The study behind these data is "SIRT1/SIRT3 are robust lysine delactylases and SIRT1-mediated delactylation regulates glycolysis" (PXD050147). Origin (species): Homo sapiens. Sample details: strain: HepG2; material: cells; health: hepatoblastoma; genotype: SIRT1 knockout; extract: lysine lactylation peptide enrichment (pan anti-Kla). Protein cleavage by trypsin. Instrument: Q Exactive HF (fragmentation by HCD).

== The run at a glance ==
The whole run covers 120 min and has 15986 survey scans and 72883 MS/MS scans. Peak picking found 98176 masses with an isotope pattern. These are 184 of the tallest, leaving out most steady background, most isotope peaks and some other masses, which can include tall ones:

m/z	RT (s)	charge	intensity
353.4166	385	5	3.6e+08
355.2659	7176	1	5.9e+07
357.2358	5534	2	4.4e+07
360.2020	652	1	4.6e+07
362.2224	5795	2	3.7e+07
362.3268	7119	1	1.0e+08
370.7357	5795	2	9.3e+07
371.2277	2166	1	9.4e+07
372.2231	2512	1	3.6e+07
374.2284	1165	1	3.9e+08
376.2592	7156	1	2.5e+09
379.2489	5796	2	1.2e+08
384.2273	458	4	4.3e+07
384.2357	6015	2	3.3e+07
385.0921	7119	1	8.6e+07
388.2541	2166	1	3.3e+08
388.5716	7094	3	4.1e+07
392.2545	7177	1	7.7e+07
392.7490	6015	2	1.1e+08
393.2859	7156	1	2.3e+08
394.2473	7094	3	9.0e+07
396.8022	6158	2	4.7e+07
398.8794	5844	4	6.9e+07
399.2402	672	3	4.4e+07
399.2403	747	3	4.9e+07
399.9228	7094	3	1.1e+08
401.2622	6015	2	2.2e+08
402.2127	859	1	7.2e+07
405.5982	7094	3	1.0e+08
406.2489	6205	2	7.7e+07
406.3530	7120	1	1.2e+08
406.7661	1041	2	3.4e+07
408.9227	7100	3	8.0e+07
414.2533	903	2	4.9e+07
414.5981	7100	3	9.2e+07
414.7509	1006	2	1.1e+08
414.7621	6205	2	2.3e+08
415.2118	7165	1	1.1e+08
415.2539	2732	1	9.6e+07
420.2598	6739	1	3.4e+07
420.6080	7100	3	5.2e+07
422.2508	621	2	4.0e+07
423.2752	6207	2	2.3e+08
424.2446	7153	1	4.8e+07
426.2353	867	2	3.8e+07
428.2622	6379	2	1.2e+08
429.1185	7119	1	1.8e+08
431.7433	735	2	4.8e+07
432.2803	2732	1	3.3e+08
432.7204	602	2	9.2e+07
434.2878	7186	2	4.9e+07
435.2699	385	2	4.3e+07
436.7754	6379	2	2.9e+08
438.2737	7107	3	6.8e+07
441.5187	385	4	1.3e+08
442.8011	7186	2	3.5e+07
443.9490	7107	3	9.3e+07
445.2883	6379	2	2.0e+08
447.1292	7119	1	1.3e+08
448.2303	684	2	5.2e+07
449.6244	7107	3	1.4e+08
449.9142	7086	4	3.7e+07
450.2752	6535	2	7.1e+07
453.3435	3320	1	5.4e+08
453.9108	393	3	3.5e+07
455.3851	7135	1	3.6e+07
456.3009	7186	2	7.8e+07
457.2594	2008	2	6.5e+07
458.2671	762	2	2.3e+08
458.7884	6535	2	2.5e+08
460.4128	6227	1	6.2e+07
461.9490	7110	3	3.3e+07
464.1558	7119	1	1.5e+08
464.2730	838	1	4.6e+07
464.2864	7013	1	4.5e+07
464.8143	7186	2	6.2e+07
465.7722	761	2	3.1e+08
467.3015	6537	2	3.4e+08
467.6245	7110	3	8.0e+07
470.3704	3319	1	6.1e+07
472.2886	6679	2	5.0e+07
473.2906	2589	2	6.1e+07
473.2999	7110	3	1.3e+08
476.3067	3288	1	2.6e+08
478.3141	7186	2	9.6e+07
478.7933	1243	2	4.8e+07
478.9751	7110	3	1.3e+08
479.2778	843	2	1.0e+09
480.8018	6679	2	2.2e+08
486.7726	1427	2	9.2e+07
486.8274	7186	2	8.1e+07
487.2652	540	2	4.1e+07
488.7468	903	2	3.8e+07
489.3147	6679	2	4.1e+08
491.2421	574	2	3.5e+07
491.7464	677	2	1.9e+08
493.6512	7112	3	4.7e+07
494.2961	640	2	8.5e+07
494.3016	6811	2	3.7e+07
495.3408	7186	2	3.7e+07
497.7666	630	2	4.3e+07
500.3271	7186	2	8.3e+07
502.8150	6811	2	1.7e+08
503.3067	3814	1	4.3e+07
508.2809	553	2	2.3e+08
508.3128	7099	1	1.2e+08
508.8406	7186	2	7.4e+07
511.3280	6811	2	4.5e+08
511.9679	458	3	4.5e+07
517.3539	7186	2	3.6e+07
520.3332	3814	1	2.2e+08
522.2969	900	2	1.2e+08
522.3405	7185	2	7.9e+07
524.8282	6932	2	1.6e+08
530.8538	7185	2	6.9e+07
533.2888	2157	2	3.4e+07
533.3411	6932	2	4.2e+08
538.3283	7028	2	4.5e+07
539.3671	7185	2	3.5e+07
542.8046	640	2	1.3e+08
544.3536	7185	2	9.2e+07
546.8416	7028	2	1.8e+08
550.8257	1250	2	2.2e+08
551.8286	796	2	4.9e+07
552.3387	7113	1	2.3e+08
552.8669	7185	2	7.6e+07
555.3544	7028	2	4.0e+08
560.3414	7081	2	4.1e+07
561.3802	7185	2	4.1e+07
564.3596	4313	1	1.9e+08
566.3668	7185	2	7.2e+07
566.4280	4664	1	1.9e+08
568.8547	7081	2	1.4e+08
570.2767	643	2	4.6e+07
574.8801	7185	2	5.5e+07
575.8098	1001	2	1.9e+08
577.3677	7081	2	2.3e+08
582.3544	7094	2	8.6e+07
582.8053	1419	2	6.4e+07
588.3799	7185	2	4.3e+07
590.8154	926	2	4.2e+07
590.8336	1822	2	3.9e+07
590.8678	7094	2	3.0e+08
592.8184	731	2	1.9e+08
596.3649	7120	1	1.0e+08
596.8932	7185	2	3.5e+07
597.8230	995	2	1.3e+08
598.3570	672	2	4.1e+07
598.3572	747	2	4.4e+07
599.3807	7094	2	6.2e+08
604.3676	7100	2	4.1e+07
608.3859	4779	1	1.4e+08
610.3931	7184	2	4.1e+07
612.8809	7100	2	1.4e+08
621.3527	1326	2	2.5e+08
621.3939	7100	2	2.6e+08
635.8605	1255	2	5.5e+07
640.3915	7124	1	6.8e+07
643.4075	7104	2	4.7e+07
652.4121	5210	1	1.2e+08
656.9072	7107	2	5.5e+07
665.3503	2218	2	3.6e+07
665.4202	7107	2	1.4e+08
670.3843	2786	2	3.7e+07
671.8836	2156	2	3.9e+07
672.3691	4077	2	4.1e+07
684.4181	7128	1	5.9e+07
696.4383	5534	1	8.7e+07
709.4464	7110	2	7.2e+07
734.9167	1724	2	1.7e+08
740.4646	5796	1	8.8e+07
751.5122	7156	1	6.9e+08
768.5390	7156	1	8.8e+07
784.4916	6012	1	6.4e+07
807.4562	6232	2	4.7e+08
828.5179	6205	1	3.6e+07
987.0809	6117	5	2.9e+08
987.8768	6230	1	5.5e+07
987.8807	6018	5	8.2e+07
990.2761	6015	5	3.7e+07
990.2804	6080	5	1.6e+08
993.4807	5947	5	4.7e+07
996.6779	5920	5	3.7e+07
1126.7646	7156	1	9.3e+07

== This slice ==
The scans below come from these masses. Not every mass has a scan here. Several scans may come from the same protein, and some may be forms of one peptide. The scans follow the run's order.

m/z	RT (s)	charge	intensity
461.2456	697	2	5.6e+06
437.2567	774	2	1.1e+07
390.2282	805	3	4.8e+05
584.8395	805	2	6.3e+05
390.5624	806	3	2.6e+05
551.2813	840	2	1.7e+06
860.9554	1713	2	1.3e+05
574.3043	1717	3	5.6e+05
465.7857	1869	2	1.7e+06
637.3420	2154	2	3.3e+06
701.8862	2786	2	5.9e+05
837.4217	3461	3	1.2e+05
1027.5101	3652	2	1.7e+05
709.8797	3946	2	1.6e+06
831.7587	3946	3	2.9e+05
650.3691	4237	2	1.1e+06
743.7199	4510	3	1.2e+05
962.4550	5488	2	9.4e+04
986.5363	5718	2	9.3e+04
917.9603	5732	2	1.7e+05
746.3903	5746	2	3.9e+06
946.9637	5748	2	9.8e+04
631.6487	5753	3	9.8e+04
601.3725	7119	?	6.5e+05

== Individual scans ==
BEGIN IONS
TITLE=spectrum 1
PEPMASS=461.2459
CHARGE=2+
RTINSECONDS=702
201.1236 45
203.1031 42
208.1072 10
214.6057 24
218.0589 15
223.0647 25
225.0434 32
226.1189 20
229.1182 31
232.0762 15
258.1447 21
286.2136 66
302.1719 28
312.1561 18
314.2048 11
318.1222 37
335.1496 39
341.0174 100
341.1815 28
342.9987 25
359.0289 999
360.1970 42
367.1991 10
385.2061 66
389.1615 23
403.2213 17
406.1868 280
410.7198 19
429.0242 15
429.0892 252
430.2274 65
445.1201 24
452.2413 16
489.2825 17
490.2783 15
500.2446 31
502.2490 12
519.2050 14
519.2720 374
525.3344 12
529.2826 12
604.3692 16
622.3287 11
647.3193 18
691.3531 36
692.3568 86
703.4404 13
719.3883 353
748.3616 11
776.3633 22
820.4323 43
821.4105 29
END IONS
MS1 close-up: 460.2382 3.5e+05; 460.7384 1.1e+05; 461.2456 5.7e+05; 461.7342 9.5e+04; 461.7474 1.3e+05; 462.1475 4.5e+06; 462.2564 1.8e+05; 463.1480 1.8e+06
Annotation: 335.1496: y(2) | 406.1868: y(3) | 519.2720: y(4) | 719.3883: y(5) | 360.1970: y(5)++ | 820.4323: y(6) | 410.7198: y(6)++ | 203.1031: b(2) | 403.2213: b(3) | 318.1222: y(2)-NH3 | 389.1615: y(3)-NH3 | 502.2490: y(4)-NH3 | 385.2061: b(3)-H2O | 452.2413: p-H2O++
Proposed peptide: TTK(+72.02)IAC(+57.02)R [75%]
Protein: Proliferation marker protein Ki-67 (MKI67, P46013), if the peptide is right

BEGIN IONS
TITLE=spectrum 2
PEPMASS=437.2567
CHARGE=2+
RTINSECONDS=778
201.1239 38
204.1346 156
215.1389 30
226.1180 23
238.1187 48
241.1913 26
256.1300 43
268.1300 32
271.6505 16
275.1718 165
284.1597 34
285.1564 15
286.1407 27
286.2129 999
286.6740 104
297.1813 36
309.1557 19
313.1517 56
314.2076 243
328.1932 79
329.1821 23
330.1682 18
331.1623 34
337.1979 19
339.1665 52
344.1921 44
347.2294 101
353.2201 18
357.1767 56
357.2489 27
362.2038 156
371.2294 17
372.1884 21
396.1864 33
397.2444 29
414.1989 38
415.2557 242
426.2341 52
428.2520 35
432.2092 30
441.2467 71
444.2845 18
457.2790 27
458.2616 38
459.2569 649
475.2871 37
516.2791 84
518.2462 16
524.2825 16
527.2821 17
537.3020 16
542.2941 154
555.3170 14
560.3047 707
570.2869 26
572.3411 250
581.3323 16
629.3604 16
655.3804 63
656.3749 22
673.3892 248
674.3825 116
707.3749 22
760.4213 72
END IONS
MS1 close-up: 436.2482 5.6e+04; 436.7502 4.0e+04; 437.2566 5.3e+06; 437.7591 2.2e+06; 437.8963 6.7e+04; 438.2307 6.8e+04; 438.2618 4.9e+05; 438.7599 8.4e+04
Annotation: 204.1346: y(2) | 275.1718: y(3) | 362.2038: y(4) | 459.2569: y(5) | 560.3047: y(6) | 673.3892: y(7) | 337.1979: y(7)++ | 314.2076: b(2) | 415.2557: b(3) | 344.1921: y(4)-H2O | 441.2467: y(5)-H2O | 542.2941: y(6)-H2O | 271.6505: y(6)-H2O++ | 655.3804: y(7)-H2O | 328.1932: y(7)-H2O++ | 297.1813: b(2)-NH3 | 397.2444: b(3)-H2O | 581.3323: b(5)-H2O | 286.2129: a(2) | 428.2520: p-H2O++ | 215.1389: internal LT | 238.1187: internal PSA-H2O | 256.1300: internal PSA | 268.1300: internal TPS-H2O | 286.1407: internal TPS | 313.1517: internal PSAG | 357.1767: internal TPSA
Proposed peptide: K(+72.02)LTPSAGK [75%]
Protein: Proliferation marker protein Ki-67 (MKI67, P46013), if the peptide is right

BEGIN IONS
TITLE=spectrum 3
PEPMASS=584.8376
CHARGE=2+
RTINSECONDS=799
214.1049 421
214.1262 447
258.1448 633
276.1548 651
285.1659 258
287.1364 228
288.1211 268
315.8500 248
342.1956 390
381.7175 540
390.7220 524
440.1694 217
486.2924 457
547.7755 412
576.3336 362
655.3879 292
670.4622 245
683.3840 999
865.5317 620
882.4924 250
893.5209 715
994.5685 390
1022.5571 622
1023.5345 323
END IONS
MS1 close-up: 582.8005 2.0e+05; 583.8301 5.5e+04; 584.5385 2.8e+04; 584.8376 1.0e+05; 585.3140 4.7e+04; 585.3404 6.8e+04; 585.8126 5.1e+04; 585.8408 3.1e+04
Annotation: 276.1548: y(2) | 486.2924: y(4) | 285.1659: b(2) | 683.3840: b(5) | 342.1956: b(5)++ | 390.7220: b(6)++ | 893.5209: b(7) | 1022.5571: b(8) | 258.1448: y(2)-H2O | 381.7175: b(6)-H2O++ | 655.3879: a(5) | 865.5317: a(7) | 994.5685: a(8)
Proposed peptide: RQPK(+72.02)TPLEK [70%]
Protein: Proliferation marker protein Ki-67 (MKI67, P46013), if the peptide is right

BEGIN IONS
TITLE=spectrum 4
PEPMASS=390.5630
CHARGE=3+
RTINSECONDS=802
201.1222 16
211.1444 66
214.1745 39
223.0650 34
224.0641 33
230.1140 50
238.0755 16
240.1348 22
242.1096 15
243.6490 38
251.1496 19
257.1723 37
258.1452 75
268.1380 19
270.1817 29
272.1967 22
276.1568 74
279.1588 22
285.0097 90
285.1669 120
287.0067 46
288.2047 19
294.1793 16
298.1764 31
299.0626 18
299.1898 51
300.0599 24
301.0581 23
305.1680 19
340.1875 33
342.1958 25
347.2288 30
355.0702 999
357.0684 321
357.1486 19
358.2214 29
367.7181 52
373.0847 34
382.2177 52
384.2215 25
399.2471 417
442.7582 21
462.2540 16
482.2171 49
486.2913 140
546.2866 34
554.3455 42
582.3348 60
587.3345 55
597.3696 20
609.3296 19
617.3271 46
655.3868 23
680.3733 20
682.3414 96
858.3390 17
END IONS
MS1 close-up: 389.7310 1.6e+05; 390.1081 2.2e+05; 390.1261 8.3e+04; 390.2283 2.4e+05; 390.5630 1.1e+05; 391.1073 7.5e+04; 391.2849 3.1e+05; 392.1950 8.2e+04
Annotation: 276.1568: y(2) | 486.2913: y(4) | 243.6490: y(4)++ | 587.3345: y(5) | 442.7582: y(7)++ | 285.1669: b(2) | 382.2177: b(3) | 582.3348: b(4) | 342.1958: b(5)++ | 258.1452: y(2)-H2O | 268.1380: b(2)-NH3 | 257.1723: a(2) | 384.2215: p-H2O+++ | 340.1875: internal PLE
Proposed peptide: RQPK(+72.02)TPLEK as its M+1 isotope [90%]
Protein: Proliferation marker protein Ki-67 (MKI67, P46013)

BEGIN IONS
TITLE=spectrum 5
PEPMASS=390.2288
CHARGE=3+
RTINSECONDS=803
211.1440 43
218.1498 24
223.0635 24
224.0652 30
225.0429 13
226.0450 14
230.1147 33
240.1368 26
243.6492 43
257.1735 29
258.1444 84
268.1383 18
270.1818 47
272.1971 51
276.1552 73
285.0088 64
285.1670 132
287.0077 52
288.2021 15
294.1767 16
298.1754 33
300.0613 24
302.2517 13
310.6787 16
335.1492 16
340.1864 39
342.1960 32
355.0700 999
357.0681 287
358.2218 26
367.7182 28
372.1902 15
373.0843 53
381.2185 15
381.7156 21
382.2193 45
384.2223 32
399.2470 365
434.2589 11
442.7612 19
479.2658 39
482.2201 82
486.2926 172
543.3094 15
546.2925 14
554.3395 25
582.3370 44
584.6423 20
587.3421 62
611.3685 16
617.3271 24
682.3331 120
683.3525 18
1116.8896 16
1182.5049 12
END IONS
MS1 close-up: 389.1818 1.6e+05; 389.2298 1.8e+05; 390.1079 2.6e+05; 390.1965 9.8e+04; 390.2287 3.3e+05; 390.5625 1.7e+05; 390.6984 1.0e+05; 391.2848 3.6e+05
Annotation: 276.1552: y(2) | 486.2926: y(4) | 243.6492: y(4)++ | 587.3421: y(5) | 294.1767: y(5)++ | 442.7612: y(7)++ | 285.1670: b(2) | 382.2193: b(3) | 582.3370: b(4) | 342.1960: b(5)++ | 258.1444: y(2)-H2O | 268.1383: b(2)-NH3 | 381.7156: b(6)-H2O++ | 257.1735: a(2) | 554.3395: a(4) | 384.2223: p-H2O+++ | 340.1864: internal PLE
Proposed peptide: RQPK(+72.02)TPLEK [75%]
Protein: Proliferation marker protein Ki-67 (MKI67, P46013), if the peptide is right

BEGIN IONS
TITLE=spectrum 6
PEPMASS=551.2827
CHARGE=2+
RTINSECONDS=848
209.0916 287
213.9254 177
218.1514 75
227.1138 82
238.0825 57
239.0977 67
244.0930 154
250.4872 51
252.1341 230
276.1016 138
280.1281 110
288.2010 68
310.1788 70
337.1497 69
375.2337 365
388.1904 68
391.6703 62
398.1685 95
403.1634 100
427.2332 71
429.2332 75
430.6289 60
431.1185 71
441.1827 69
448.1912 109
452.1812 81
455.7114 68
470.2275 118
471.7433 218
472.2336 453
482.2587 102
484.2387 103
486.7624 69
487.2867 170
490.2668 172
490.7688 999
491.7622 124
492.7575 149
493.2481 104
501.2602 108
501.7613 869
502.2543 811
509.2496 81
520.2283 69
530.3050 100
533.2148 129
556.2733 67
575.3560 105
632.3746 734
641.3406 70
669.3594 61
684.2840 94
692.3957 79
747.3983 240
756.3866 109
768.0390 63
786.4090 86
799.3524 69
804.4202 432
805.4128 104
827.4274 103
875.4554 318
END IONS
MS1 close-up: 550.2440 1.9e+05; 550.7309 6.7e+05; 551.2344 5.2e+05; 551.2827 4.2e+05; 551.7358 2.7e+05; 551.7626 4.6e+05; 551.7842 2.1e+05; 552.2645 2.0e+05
Annotation: 288.2010: y(2) | 375.2337: y(3) | 575.3560: y(4) | 632.3746: y(5) | 747.3983: y(6) | 804.4202: y(7) | 875.4554: y(8) | 486.7624: y(9)++ | 786.4090: y(7)-H2O | 429.2332: y(8)-H2O++ | 209.0916: b(2)-H2O | 280.1281: b(3)-H2O | 337.1497: b(4)-H2O | 452.1812: b(5)-H2O | 455.7114: b(9)-NH3++ | 244.0930: internal AGD | 398.1685: internal PAGDG
Proposed peptide: EPAGDGK(+72.02)SIR [75%]
Protein: Proliferation marker protein Ki-67 (MKI67, P46013), if the peptide is right

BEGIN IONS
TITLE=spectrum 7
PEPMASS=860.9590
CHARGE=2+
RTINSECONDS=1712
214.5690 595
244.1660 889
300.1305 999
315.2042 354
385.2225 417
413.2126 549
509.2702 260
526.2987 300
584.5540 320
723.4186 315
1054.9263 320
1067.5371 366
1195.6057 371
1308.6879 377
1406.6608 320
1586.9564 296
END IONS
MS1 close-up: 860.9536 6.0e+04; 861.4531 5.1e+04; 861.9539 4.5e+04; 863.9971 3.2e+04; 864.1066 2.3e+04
Annotation: 244.1660: y(2) | 315.2042: y(3) | 723.4186: y(6) | 1067.5371: y(9) | 1195.6057: y(10) | 1308.6879: y(11) | 300.1305: b(3) | 413.2126: b(4) | 526.2987: b(5) | 509.2702: b(5)-NH3 | 385.2225: a(4)
Proposed peptide: GQNLLQTQDHAK(+72.02)APK [70%]
Protein: Proliferation marker protein Ki-67 (MKI67, P46013), if the peptide is right

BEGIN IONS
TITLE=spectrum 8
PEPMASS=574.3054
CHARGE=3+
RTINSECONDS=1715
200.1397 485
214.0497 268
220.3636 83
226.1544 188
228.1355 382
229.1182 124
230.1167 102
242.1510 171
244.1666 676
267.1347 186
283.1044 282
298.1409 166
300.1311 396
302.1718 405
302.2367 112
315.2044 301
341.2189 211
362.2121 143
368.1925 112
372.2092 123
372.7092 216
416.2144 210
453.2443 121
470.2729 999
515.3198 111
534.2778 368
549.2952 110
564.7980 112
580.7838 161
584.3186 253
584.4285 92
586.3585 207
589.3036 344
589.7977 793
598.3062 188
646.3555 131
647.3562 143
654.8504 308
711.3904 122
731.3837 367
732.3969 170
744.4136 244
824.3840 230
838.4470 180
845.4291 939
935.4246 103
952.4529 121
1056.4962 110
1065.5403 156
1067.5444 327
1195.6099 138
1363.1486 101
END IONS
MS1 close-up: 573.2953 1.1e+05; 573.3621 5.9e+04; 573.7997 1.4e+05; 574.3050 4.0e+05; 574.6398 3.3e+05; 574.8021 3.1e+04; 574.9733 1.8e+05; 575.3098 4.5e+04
Annotation: 244.1666: y(2) | 315.2044: y(3) | 515.3198: y(4) | 586.3585: y(5) | 362.2121: y(6)++ | 838.4470: y(7) | 1067.5444: y(9) | 534.2778: y(9)++ | 1195.6099: y(10) | 598.3062: y(10)++ | 654.8504: y(11)++ | 711.3904: y(12)++ | 300.1311: b(3) | 226.1544: y(2)-H2O | 589.3036: y(10)-H2O++ | 589.7977: y(10)-NH3++ | 283.1044: b(3)-NH3 | 341.2189: internal NLL
Proposed peptide: GQNLLQTQDHAK(+72.02)APK [75%]
Protein: Proliferation marker protein Ki-67 (MKI67, P46013), if the peptide is right

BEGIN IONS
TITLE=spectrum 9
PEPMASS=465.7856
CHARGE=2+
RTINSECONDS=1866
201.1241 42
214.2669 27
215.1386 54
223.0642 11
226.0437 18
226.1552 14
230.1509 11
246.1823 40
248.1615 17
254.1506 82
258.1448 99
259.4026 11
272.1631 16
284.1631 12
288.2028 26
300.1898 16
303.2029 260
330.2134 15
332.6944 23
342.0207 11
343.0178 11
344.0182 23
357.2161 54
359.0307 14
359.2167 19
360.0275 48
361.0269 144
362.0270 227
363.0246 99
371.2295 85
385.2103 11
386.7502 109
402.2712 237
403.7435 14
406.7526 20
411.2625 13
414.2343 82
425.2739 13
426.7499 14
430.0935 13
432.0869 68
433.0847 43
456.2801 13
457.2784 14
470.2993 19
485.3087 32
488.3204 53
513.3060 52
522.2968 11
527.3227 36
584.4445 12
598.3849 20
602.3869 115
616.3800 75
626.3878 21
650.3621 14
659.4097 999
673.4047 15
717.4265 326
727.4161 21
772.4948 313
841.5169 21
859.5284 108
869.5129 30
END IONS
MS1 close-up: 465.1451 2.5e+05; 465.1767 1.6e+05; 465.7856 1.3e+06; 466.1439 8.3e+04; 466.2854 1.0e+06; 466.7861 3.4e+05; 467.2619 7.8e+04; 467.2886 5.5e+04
Annotation: 246.1823: y(2) | 303.2029: y(3) | 402.2712: y(4) | 602.3869: y(5) | 659.4097: y(6) | 330.2134: y(6)++ | 772.4948: y(7) | 386.7502: y(7)++ | 859.5284: y(8) | 272.1631: b(3) | 841.5169: y(8)-H2O | 254.1506: b(3)-H2O | 457.2784: p-NH3++ | 201.1241: internal SL | 230.1509: internal GK(+72.02)-CO | 258.1448: internal GK(+72.02) | 300.1898: internal K(+72.02)V | 357.2161: internal GK(+72.02)V | 371.2295: internal LGK(+72.02) | 414.2343: internal GK(+72.02)VG | 456.2801: internal K(+72.02)VGV | 470.2993: internal LGK(+72.02)V
Proposed peptide: ASLGK(+72.02)VGVK [75%]
Protein: Proliferation marker protein Ki-67 (MKI67, P46013), if the peptide is right

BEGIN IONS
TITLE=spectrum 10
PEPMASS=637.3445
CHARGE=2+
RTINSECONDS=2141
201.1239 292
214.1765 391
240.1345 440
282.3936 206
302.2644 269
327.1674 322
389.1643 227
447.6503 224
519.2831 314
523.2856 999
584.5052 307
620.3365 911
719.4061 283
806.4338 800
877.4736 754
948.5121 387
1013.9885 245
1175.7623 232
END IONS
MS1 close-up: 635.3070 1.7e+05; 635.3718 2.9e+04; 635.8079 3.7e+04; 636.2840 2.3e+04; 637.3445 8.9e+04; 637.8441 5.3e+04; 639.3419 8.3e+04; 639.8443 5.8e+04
Annotation: 519.2831: y(4) | 620.3365: y(5) | 719.4061: y(6) | 806.4338: y(7) | 877.4736: y(8) | 948.5121: y(9) | 523.2856: y(10)++ | 201.1239: a(2) | 240.1345: internal PAA | 327.1674: internal PAAS
Proposed peptide: LDPAASVTGSK(+72.02)R [75%]
Protein: Proliferation marker protein Ki-67 (MKI67, P46013), if the peptide is right

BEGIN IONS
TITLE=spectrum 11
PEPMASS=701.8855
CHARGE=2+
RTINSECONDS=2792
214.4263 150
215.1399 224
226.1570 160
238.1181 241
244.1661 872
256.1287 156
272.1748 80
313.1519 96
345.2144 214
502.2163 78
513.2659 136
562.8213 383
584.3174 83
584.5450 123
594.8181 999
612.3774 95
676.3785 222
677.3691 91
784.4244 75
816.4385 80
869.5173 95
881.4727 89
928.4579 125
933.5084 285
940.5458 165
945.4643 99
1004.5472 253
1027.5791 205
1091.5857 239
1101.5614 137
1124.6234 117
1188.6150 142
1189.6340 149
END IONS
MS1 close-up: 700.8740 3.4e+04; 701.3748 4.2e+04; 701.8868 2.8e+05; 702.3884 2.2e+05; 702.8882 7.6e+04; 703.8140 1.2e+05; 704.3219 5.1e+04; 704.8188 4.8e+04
Annotation: 244.1661: y(2) | 345.2144: y(3) | 676.3785: y(6) | 933.5084: y(8) | 1004.5472: y(9) | 1091.5857: y(10) | 1188.6150: y(11) | 594.8181: y(11)++ | 215.1399: b(2) | 945.4643: b(9) | 226.1570: y(2)-H2O | 612.3774: y(6)-CH4SO | 869.5173: y(8)-CH4SO | 940.5458: y(9)-CH4SO | 1027.5791: y(10)-CH4SO | 562.8213: y(11)-CH4SO++ | 881.4727: b(9)-CH4SO | 928.4579: b(9)-NH3 | 238.1181: internal PSA-H2O | 256.1287: internal PSA | 313.1519: internal PSAG | 513.2659: internal PSAGK(+72.02)
Proposed peptide: LTPSAGK(+72.02)AM(+15.99)LTPK [90%]
Protein: Proliferation marker protein Ki-67 (MKI67, P46013)

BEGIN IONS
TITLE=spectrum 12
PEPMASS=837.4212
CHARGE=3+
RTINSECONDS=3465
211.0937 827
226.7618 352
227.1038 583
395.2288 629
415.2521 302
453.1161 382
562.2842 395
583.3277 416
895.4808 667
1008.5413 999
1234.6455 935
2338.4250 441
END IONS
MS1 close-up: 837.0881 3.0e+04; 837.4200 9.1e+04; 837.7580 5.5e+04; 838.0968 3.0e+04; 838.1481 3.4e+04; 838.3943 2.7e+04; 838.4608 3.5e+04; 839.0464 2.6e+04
Annotation: 583.3277: y(5) | 1008.5413: y(9) | 1234.6455: y(11) | 415.2521: b(3) | 562.2842: b(4)
Proposed peptide: ITK(+72.02)M(+15.99)PC(+57.02)QSLQPEPINTPTHTK as its M+1 isotope [40%]
Protein: Proliferation marker protein Ki-67 (MKI67, P46013), if the peptide is right

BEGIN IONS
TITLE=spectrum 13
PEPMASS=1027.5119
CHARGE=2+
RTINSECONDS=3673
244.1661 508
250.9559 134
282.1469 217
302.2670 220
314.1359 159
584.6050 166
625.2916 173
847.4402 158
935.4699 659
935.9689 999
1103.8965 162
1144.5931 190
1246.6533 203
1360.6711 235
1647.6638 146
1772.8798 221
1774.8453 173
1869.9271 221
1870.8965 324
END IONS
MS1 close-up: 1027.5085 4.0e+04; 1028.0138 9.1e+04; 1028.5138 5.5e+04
Annotation: 244.1661: y(2) | 1144.5931: y(9) | 1360.6711: y(11) | 1772.8798: y(15) | 1869.9271: y(16) | 935.4699: y(16)++ | 282.1469: b(3) | 314.1359: internal PES | 935.9689: y(16)++ M+1
Proposed peptide: SPPPESVDTPTSTK(+72.02)QWPK [40%]
Protein: Proliferation marker protein Ki-67 (MKI67, P46013), if the peptide is right

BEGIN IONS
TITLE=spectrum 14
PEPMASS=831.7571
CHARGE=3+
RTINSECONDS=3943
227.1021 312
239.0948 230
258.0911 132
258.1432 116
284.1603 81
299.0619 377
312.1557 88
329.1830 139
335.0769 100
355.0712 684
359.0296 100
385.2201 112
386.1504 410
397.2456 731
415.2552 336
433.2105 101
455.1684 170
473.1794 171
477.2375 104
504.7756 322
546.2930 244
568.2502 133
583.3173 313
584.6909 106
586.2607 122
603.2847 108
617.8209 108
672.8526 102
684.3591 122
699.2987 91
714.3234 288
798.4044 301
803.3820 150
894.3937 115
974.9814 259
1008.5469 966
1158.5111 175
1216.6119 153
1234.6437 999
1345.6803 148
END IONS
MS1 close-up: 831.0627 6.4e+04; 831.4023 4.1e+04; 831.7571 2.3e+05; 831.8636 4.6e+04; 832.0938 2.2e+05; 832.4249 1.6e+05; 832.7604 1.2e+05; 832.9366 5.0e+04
Annotation: 385.2201: y(3) | 583.3173: y(5) | 684.3591: y(6) | 798.4044: y(7) | 1008.5469: y(9) | 504.7756: y(9)++ | 1234.6437: y(11) | 617.8209: y(11)++ | 415.2552: b(3) | 546.2930: b(4) | 803.3820: b(6) | 1216.6119: y(11)-H2O | 1345.6803: y(12)-NH3 | 672.8526: y(12)-H2O++ | 397.2456: b(3)-H2O | 227.1021: internal PE | 258.0911: internal PC(+57.02) | 329.1830: internal QSL | 386.1504: internal PC(+57.02)Q | 433.2105: internal TK(+72.02)M | 473.1794: internal PC(+57.02)QS | 586.2607: internal PC(+57.02)QSL | 714.3234: internal PC(+57.02)QSLQ
Proposed peptide: ITK(+72.02)MPC(+57.02)QSLQPEPINTPTHTK [40%]
Protein: Proliferation marker protein Ki-67 (MKI67, P46013), if the peptide is right

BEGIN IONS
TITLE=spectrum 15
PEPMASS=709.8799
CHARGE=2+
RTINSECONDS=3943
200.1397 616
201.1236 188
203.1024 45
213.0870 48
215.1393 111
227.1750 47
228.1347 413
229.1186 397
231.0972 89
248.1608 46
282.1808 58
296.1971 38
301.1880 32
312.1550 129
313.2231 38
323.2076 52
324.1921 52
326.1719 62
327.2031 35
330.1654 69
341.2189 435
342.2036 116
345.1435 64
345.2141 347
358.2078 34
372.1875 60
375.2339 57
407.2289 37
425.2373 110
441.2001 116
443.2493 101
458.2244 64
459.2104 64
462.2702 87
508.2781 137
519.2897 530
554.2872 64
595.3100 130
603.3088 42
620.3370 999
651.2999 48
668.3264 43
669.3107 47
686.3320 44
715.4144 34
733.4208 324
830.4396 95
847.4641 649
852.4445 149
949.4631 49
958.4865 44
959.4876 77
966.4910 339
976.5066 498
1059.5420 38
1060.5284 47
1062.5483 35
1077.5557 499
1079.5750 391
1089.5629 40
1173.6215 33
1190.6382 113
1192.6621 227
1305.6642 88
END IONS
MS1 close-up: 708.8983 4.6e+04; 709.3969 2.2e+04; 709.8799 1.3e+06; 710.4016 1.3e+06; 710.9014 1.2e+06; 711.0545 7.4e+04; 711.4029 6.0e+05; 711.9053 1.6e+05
Annotation: 375.2339: y(2) | 462.2702: y(3) | 519.2897: y(4) | 620.3370: y(5) | 733.4208: y(6) | 847.4641: y(7) | 976.5066: y(8) | 1077.5557: y(9) | 1190.6382: y(10) | 1305.6642: y(11) | 229.1186: b(2) | 342.2036: b(3) | 443.2493: b(4) | 686.3320: b(6) | 358.2078: y(2)-NH3 | 603.3088: y(5)-NH3 | 715.4144: y(6)-H2O | 830.4396: y(7)-NH3 | 959.4876: y(8)-NH3 | 1059.5420: y(9)-H2O | 1060.5284: y(9)-NH3 | 1173.6215: y(10)-NH3 | 324.1921: b(3)-H2O | 425.2373: b(4)-H2O | 554.2872: b(5)-H2O | 668.3264: b(6)-H2O | 669.3107: b(6)-NH3 | 201.1236: a(2) | 200.1397: internal NL-CO | 203.1024: internal TE-CO | 213.0870: internal TE-H2O | 215.1393: internal LT | 228.1347: internal NL | 231.0972: internal TE | 312.1550: internal DLT-H2O | 330.1654: internal DLT | 345.1435: internal TEN | 458.2244: internal LTEN | 459.2104: internal DLTE
Proposed peptide: LDLTENLTGSK(+72.02)R [75%]
Protein: Proliferation marker protein Ki-67 (MKI67, P46013), if the peptide is right

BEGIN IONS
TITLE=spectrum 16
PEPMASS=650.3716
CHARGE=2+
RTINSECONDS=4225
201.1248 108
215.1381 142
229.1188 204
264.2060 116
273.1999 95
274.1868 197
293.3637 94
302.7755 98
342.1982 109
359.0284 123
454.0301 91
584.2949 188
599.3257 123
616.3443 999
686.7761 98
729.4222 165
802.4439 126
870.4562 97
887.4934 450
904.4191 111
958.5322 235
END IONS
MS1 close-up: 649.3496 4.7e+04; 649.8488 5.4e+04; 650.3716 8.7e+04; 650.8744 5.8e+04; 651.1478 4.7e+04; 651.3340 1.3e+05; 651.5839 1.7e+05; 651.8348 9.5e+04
Annotation: 616.3443: y(5) | 729.4222: y(6) | 887.4934: y(8) | 958.5322: y(9) | 229.1188: b(2) | 342.1982: b(3) | 599.3257: y(5)-NH3 | 870.4562: y(8)-NH3 | 201.1248: a(2) | 215.1381: internal TL
Proposed peptide: LDLAGTLPGSK(+72.02)R [40%]
Protein: Proliferation marker protein Ki-67 (MKI67, P46013), if the peptide is right

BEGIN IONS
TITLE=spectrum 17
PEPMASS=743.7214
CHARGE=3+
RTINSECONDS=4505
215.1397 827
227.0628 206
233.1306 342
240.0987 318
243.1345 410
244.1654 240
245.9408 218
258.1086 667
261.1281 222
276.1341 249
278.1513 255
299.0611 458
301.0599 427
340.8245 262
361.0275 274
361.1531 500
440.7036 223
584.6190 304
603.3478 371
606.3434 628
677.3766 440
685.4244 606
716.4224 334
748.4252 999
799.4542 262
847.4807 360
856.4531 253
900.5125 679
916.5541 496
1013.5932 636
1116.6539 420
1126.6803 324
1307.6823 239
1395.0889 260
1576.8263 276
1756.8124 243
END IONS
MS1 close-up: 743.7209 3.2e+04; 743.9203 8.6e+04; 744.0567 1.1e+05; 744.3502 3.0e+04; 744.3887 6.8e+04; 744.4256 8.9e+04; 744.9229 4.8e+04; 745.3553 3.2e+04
Annotation: 606.3434: y(5) | 677.3766: y(6) | 748.4252: y(7) | 847.4807: y(8) | 856.4531: y(16)++ | 243.1345: b(2) | 215.1397: a(2)
Proposed peptide: ELFQTPGHTEELVAAGK(+72.02)TTK [35%]
Protein: Proliferation marker protein Ki-67 (MKI67, P46013), if the peptide is right

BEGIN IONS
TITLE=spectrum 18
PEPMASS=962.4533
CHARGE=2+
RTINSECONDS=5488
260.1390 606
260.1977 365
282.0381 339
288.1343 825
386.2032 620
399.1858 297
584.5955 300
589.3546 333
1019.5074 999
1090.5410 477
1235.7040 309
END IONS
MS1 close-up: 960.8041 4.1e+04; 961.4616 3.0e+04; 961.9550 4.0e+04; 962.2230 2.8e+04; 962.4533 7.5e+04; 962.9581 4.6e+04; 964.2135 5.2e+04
Annotation: 260.1977: y(2) | 589.3546: y(5) | 1019.5074: y(9) | 1090.5410: y(10) | 288.1343: b(2) | 260.1390: a(2) | 386.2032: internal GQK(+72.02)
Proposed peptide: TWGQK(+72.02)C(+57.02)APMSDLTDLK as its M+1 isotope [40%]
Protein: Proliferation marker protein Ki-67 (MKI67, P46013), if the peptide is right

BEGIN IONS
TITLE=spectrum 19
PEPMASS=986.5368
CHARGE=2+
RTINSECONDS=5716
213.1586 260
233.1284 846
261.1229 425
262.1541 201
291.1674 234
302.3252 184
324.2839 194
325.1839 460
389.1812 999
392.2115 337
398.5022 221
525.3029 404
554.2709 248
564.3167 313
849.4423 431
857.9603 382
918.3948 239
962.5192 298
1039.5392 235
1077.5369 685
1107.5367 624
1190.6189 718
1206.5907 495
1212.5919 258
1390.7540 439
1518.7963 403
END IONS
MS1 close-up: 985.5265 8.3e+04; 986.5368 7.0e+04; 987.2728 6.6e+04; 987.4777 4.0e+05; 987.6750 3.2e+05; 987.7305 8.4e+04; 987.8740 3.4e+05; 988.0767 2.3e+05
Annotation: 291.1674: y(3) | 392.2115: y(4) | 849.4423: y(8) | 962.5192: y(9) | 1077.5369: y(10) | 1190.6189: y(11) | 1390.7540: y(12) | 1518.7963: y(13) | 857.9603: y(15)++ | 564.3167: b(6)-H2O | 325.1839: internal PVQ | 525.3029: internal PVQK(+72.02)
Proposed peptide: VGTPVQK(+72.02)LDLTENLTGSK [90%]
Protein: Proliferation marker protein Ki-67 (MKI67, P46013)

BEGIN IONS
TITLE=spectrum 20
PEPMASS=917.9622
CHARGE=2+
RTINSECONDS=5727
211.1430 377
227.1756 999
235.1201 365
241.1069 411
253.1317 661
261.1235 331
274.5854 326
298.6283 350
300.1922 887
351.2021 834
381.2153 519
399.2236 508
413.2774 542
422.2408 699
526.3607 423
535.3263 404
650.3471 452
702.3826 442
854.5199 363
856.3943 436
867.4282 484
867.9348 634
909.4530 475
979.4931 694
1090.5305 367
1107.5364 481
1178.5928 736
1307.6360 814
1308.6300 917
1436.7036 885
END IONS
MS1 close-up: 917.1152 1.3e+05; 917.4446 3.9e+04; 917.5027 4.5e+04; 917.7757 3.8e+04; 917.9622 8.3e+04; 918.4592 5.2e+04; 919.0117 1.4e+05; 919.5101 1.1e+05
Annotation: 351.2021: y(3) | 422.2408: y(4) | 535.3263: y(5) | 650.3471: y(6) | 979.4931: y(9) | 1178.5928: y(11) | 1307.6360: y(12) | 1436.7036: y(13) | 867.4282: y(15)++ | 399.2236: b(3) | 856.3943: b(7) | 1090.5305: y(10)-NH3 | 381.2153: b(3)-H2O | 909.4530: p-NH3++ | 867.9348: y(15)++ M+1 | 1308.6300: y(12) M+1
Proposed peptide: TPK(+72.02)EEAQSLEDLAGFK [75%]
Protein: Proliferation marker protein Ki-67 (MKI67, P46013), if the peptide is right

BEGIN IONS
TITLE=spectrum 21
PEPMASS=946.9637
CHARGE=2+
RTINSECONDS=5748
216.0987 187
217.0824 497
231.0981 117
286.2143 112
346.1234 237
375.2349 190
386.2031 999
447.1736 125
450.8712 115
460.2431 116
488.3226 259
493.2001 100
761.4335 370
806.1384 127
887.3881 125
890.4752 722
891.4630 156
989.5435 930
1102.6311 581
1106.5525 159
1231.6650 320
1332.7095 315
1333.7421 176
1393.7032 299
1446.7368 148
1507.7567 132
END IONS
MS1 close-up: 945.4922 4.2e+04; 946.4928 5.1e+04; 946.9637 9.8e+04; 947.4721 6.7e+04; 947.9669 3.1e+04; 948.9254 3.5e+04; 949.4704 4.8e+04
Annotation: 375.2349: y(2) | 488.3226: y(3) | 761.4335: y(5) | 890.4752: y(6) | 989.5435: y(7) | 1102.6311: y(8) | 1231.6650: y(9) | 1332.7095: y(10) | 1446.7368: y(11) | 217.0824: b(2) | 346.1234: b(3) | 447.1736: b(4) | 216.0987: internal TN | 231.0981: internal ET
Proposed peptide: SEETNTEIVEC(+57.02)ILK(+72.02)R [75%]
Protein: Proliferation marker protein Ki-67 (MKI67, P46013), if the peptide is right

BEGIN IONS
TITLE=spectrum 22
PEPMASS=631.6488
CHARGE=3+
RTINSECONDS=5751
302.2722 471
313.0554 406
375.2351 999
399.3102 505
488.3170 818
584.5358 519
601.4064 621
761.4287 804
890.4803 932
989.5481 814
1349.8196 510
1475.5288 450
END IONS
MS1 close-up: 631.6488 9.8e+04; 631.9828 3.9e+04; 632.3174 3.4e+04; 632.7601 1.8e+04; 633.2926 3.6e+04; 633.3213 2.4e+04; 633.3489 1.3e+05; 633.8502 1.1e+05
Annotation: 375.2351: y(2) | 488.3170: y(3) | 601.4064: y(4) | 761.4287: y(5) | 890.4803: y(6) | 989.5481: y(7)
Proposed peptide: SEETNTEIVEC(+57.02)ILK(+72.02)R [40%]
Protein: Proliferation marker protein Ki-67 (MKI67, P46013), if the peptide is right

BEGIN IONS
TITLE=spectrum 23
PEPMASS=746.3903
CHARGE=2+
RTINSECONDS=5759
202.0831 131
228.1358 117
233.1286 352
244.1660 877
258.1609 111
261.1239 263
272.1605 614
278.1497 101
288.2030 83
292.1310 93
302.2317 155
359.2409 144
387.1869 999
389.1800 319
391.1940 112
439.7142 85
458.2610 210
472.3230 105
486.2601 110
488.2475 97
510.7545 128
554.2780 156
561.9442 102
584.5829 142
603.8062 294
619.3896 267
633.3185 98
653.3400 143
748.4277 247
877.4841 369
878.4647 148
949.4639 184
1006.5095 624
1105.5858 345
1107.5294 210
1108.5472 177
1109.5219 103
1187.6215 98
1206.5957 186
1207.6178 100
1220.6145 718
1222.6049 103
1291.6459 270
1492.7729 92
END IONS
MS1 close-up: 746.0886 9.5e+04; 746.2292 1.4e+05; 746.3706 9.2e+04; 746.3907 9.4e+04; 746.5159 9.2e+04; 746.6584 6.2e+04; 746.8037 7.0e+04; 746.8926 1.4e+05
Annotation: 288.2030: y(2) | 359.2409: y(3) | 472.3230: y(4) | 619.3896: y(5) | 748.4277: y(6) | 877.4841: y(7) | 1006.5095: y(8) | 1105.5858: y(9) | 1220.6145: y(10) | 1291.6459: y(11) | 272.1605: b(2) | 387.1869: b(3) | 486.2601: b(4) | 244.1660: a(2) | 458.2610: a(4)
Proposed peptide: K(+72.02)ADVEEEFLALR [75%]
Protein: Proliferation marker protein Ki-67 (MKI67, P46013), if the peptide is right

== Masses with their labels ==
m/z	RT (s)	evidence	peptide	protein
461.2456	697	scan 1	TTK(+72.02)IAC(+57.02)R (uncertain)	MKI67, if the peptide is right
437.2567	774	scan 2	K(+72.02)LTPSAGK (uncertain)	MKI67, if the peptide is right
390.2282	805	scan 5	RQPK(+72.02)TPLEK (uncertain)	MKI67, if the peptide is right
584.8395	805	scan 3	RQPK(+72.02)TPLEK (uncertain)	MKI67, if the peptide is right
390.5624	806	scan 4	RQPK(+72.02)TPLEK as its M+1 isotope	MKI67
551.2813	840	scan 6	EPAGDGK(+72.02)SIR (uncertain)	MKI67, if the peptide is right
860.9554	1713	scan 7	GQNLLQTQDHAK(+72.02)APK (uncertain)	MKI67, if the peptide is right
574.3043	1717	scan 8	GQNLLQTQDHAK(+72.02)APK (uncertain)	MKI67, if the peptide is right
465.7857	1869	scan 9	ASLGK(+72.02)VGVK (uncertain)	MKI67, if the peptide is right
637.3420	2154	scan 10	LDPAASVTGSK(+72.02)R (uncertain)	MKI67, if the peptide is right
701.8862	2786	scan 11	LTPSAGK(+72.02)AM(+15.99)LTPK	MKI67
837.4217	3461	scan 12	ITK(+72.02)M(+15.99)PC(+57.02)QSLQPEPINTPTHTK as its M+1 isotope (only a guess)	MKI67, if the peptide is right
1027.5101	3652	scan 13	SPPPESVDTPTSTK(+72.02)QWPK (only a guess)	MKI67, if the peptide is right
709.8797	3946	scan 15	LDLTENLTGSK(+72.02)R (uncertain)	MKI67, if the peptide is right
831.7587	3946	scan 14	ITK(+72.02)MPC(+57.02)QSLQPEPINTPTHTK (only a guess)	MKI67, if the peptide is right
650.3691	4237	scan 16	LDLAGTLPGSK(+72.02)R (only a guess)	MKI67, if the peptide is right
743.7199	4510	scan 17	ELFQTPGHTEELVAAGK(+72.02)TTK (only a guess)	MKI67, if the peptide is right
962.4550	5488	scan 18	TWGQK(+72.02)C(+57.02)APMSDLTDLK as its M+1 isotope (only a guess)	MKI67, if the peptide is right
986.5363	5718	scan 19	VGTPVQK(+72.02)LDLTENLTGSK	MKI67
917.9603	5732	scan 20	TPK(+72.02)EEAQSLEDLAGFK (uncertain)	MKI67, if the peptide is right
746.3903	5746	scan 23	K(+72.02)ADVEEEFLALR (uncertain)	MKI67, if the peptide is right
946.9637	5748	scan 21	SEETNTEIVEC(+57.02)ILK(+72.02)R (uncertain)	MKI67, if the peptide is right
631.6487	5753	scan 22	SEETNTEIVEC(+57.02)ILK(+72.02)R (only a guess)	MKI67, if the peptide is right
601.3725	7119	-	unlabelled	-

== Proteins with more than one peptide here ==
- Scans 4, 11 and 19: 3 peptides of Proliferation marker protein Ki-67 (MKI67, P46013). These scans cover residues 1166-1178, 1313-1330 and 1389-1397 of its 3256 residues. Scans 1, 2, 3, 5, 6, 7, 8, 9, 10, 12, 13, 14, 15, 16, 17, 18, 20, 21, 22 and 23 may belong here too.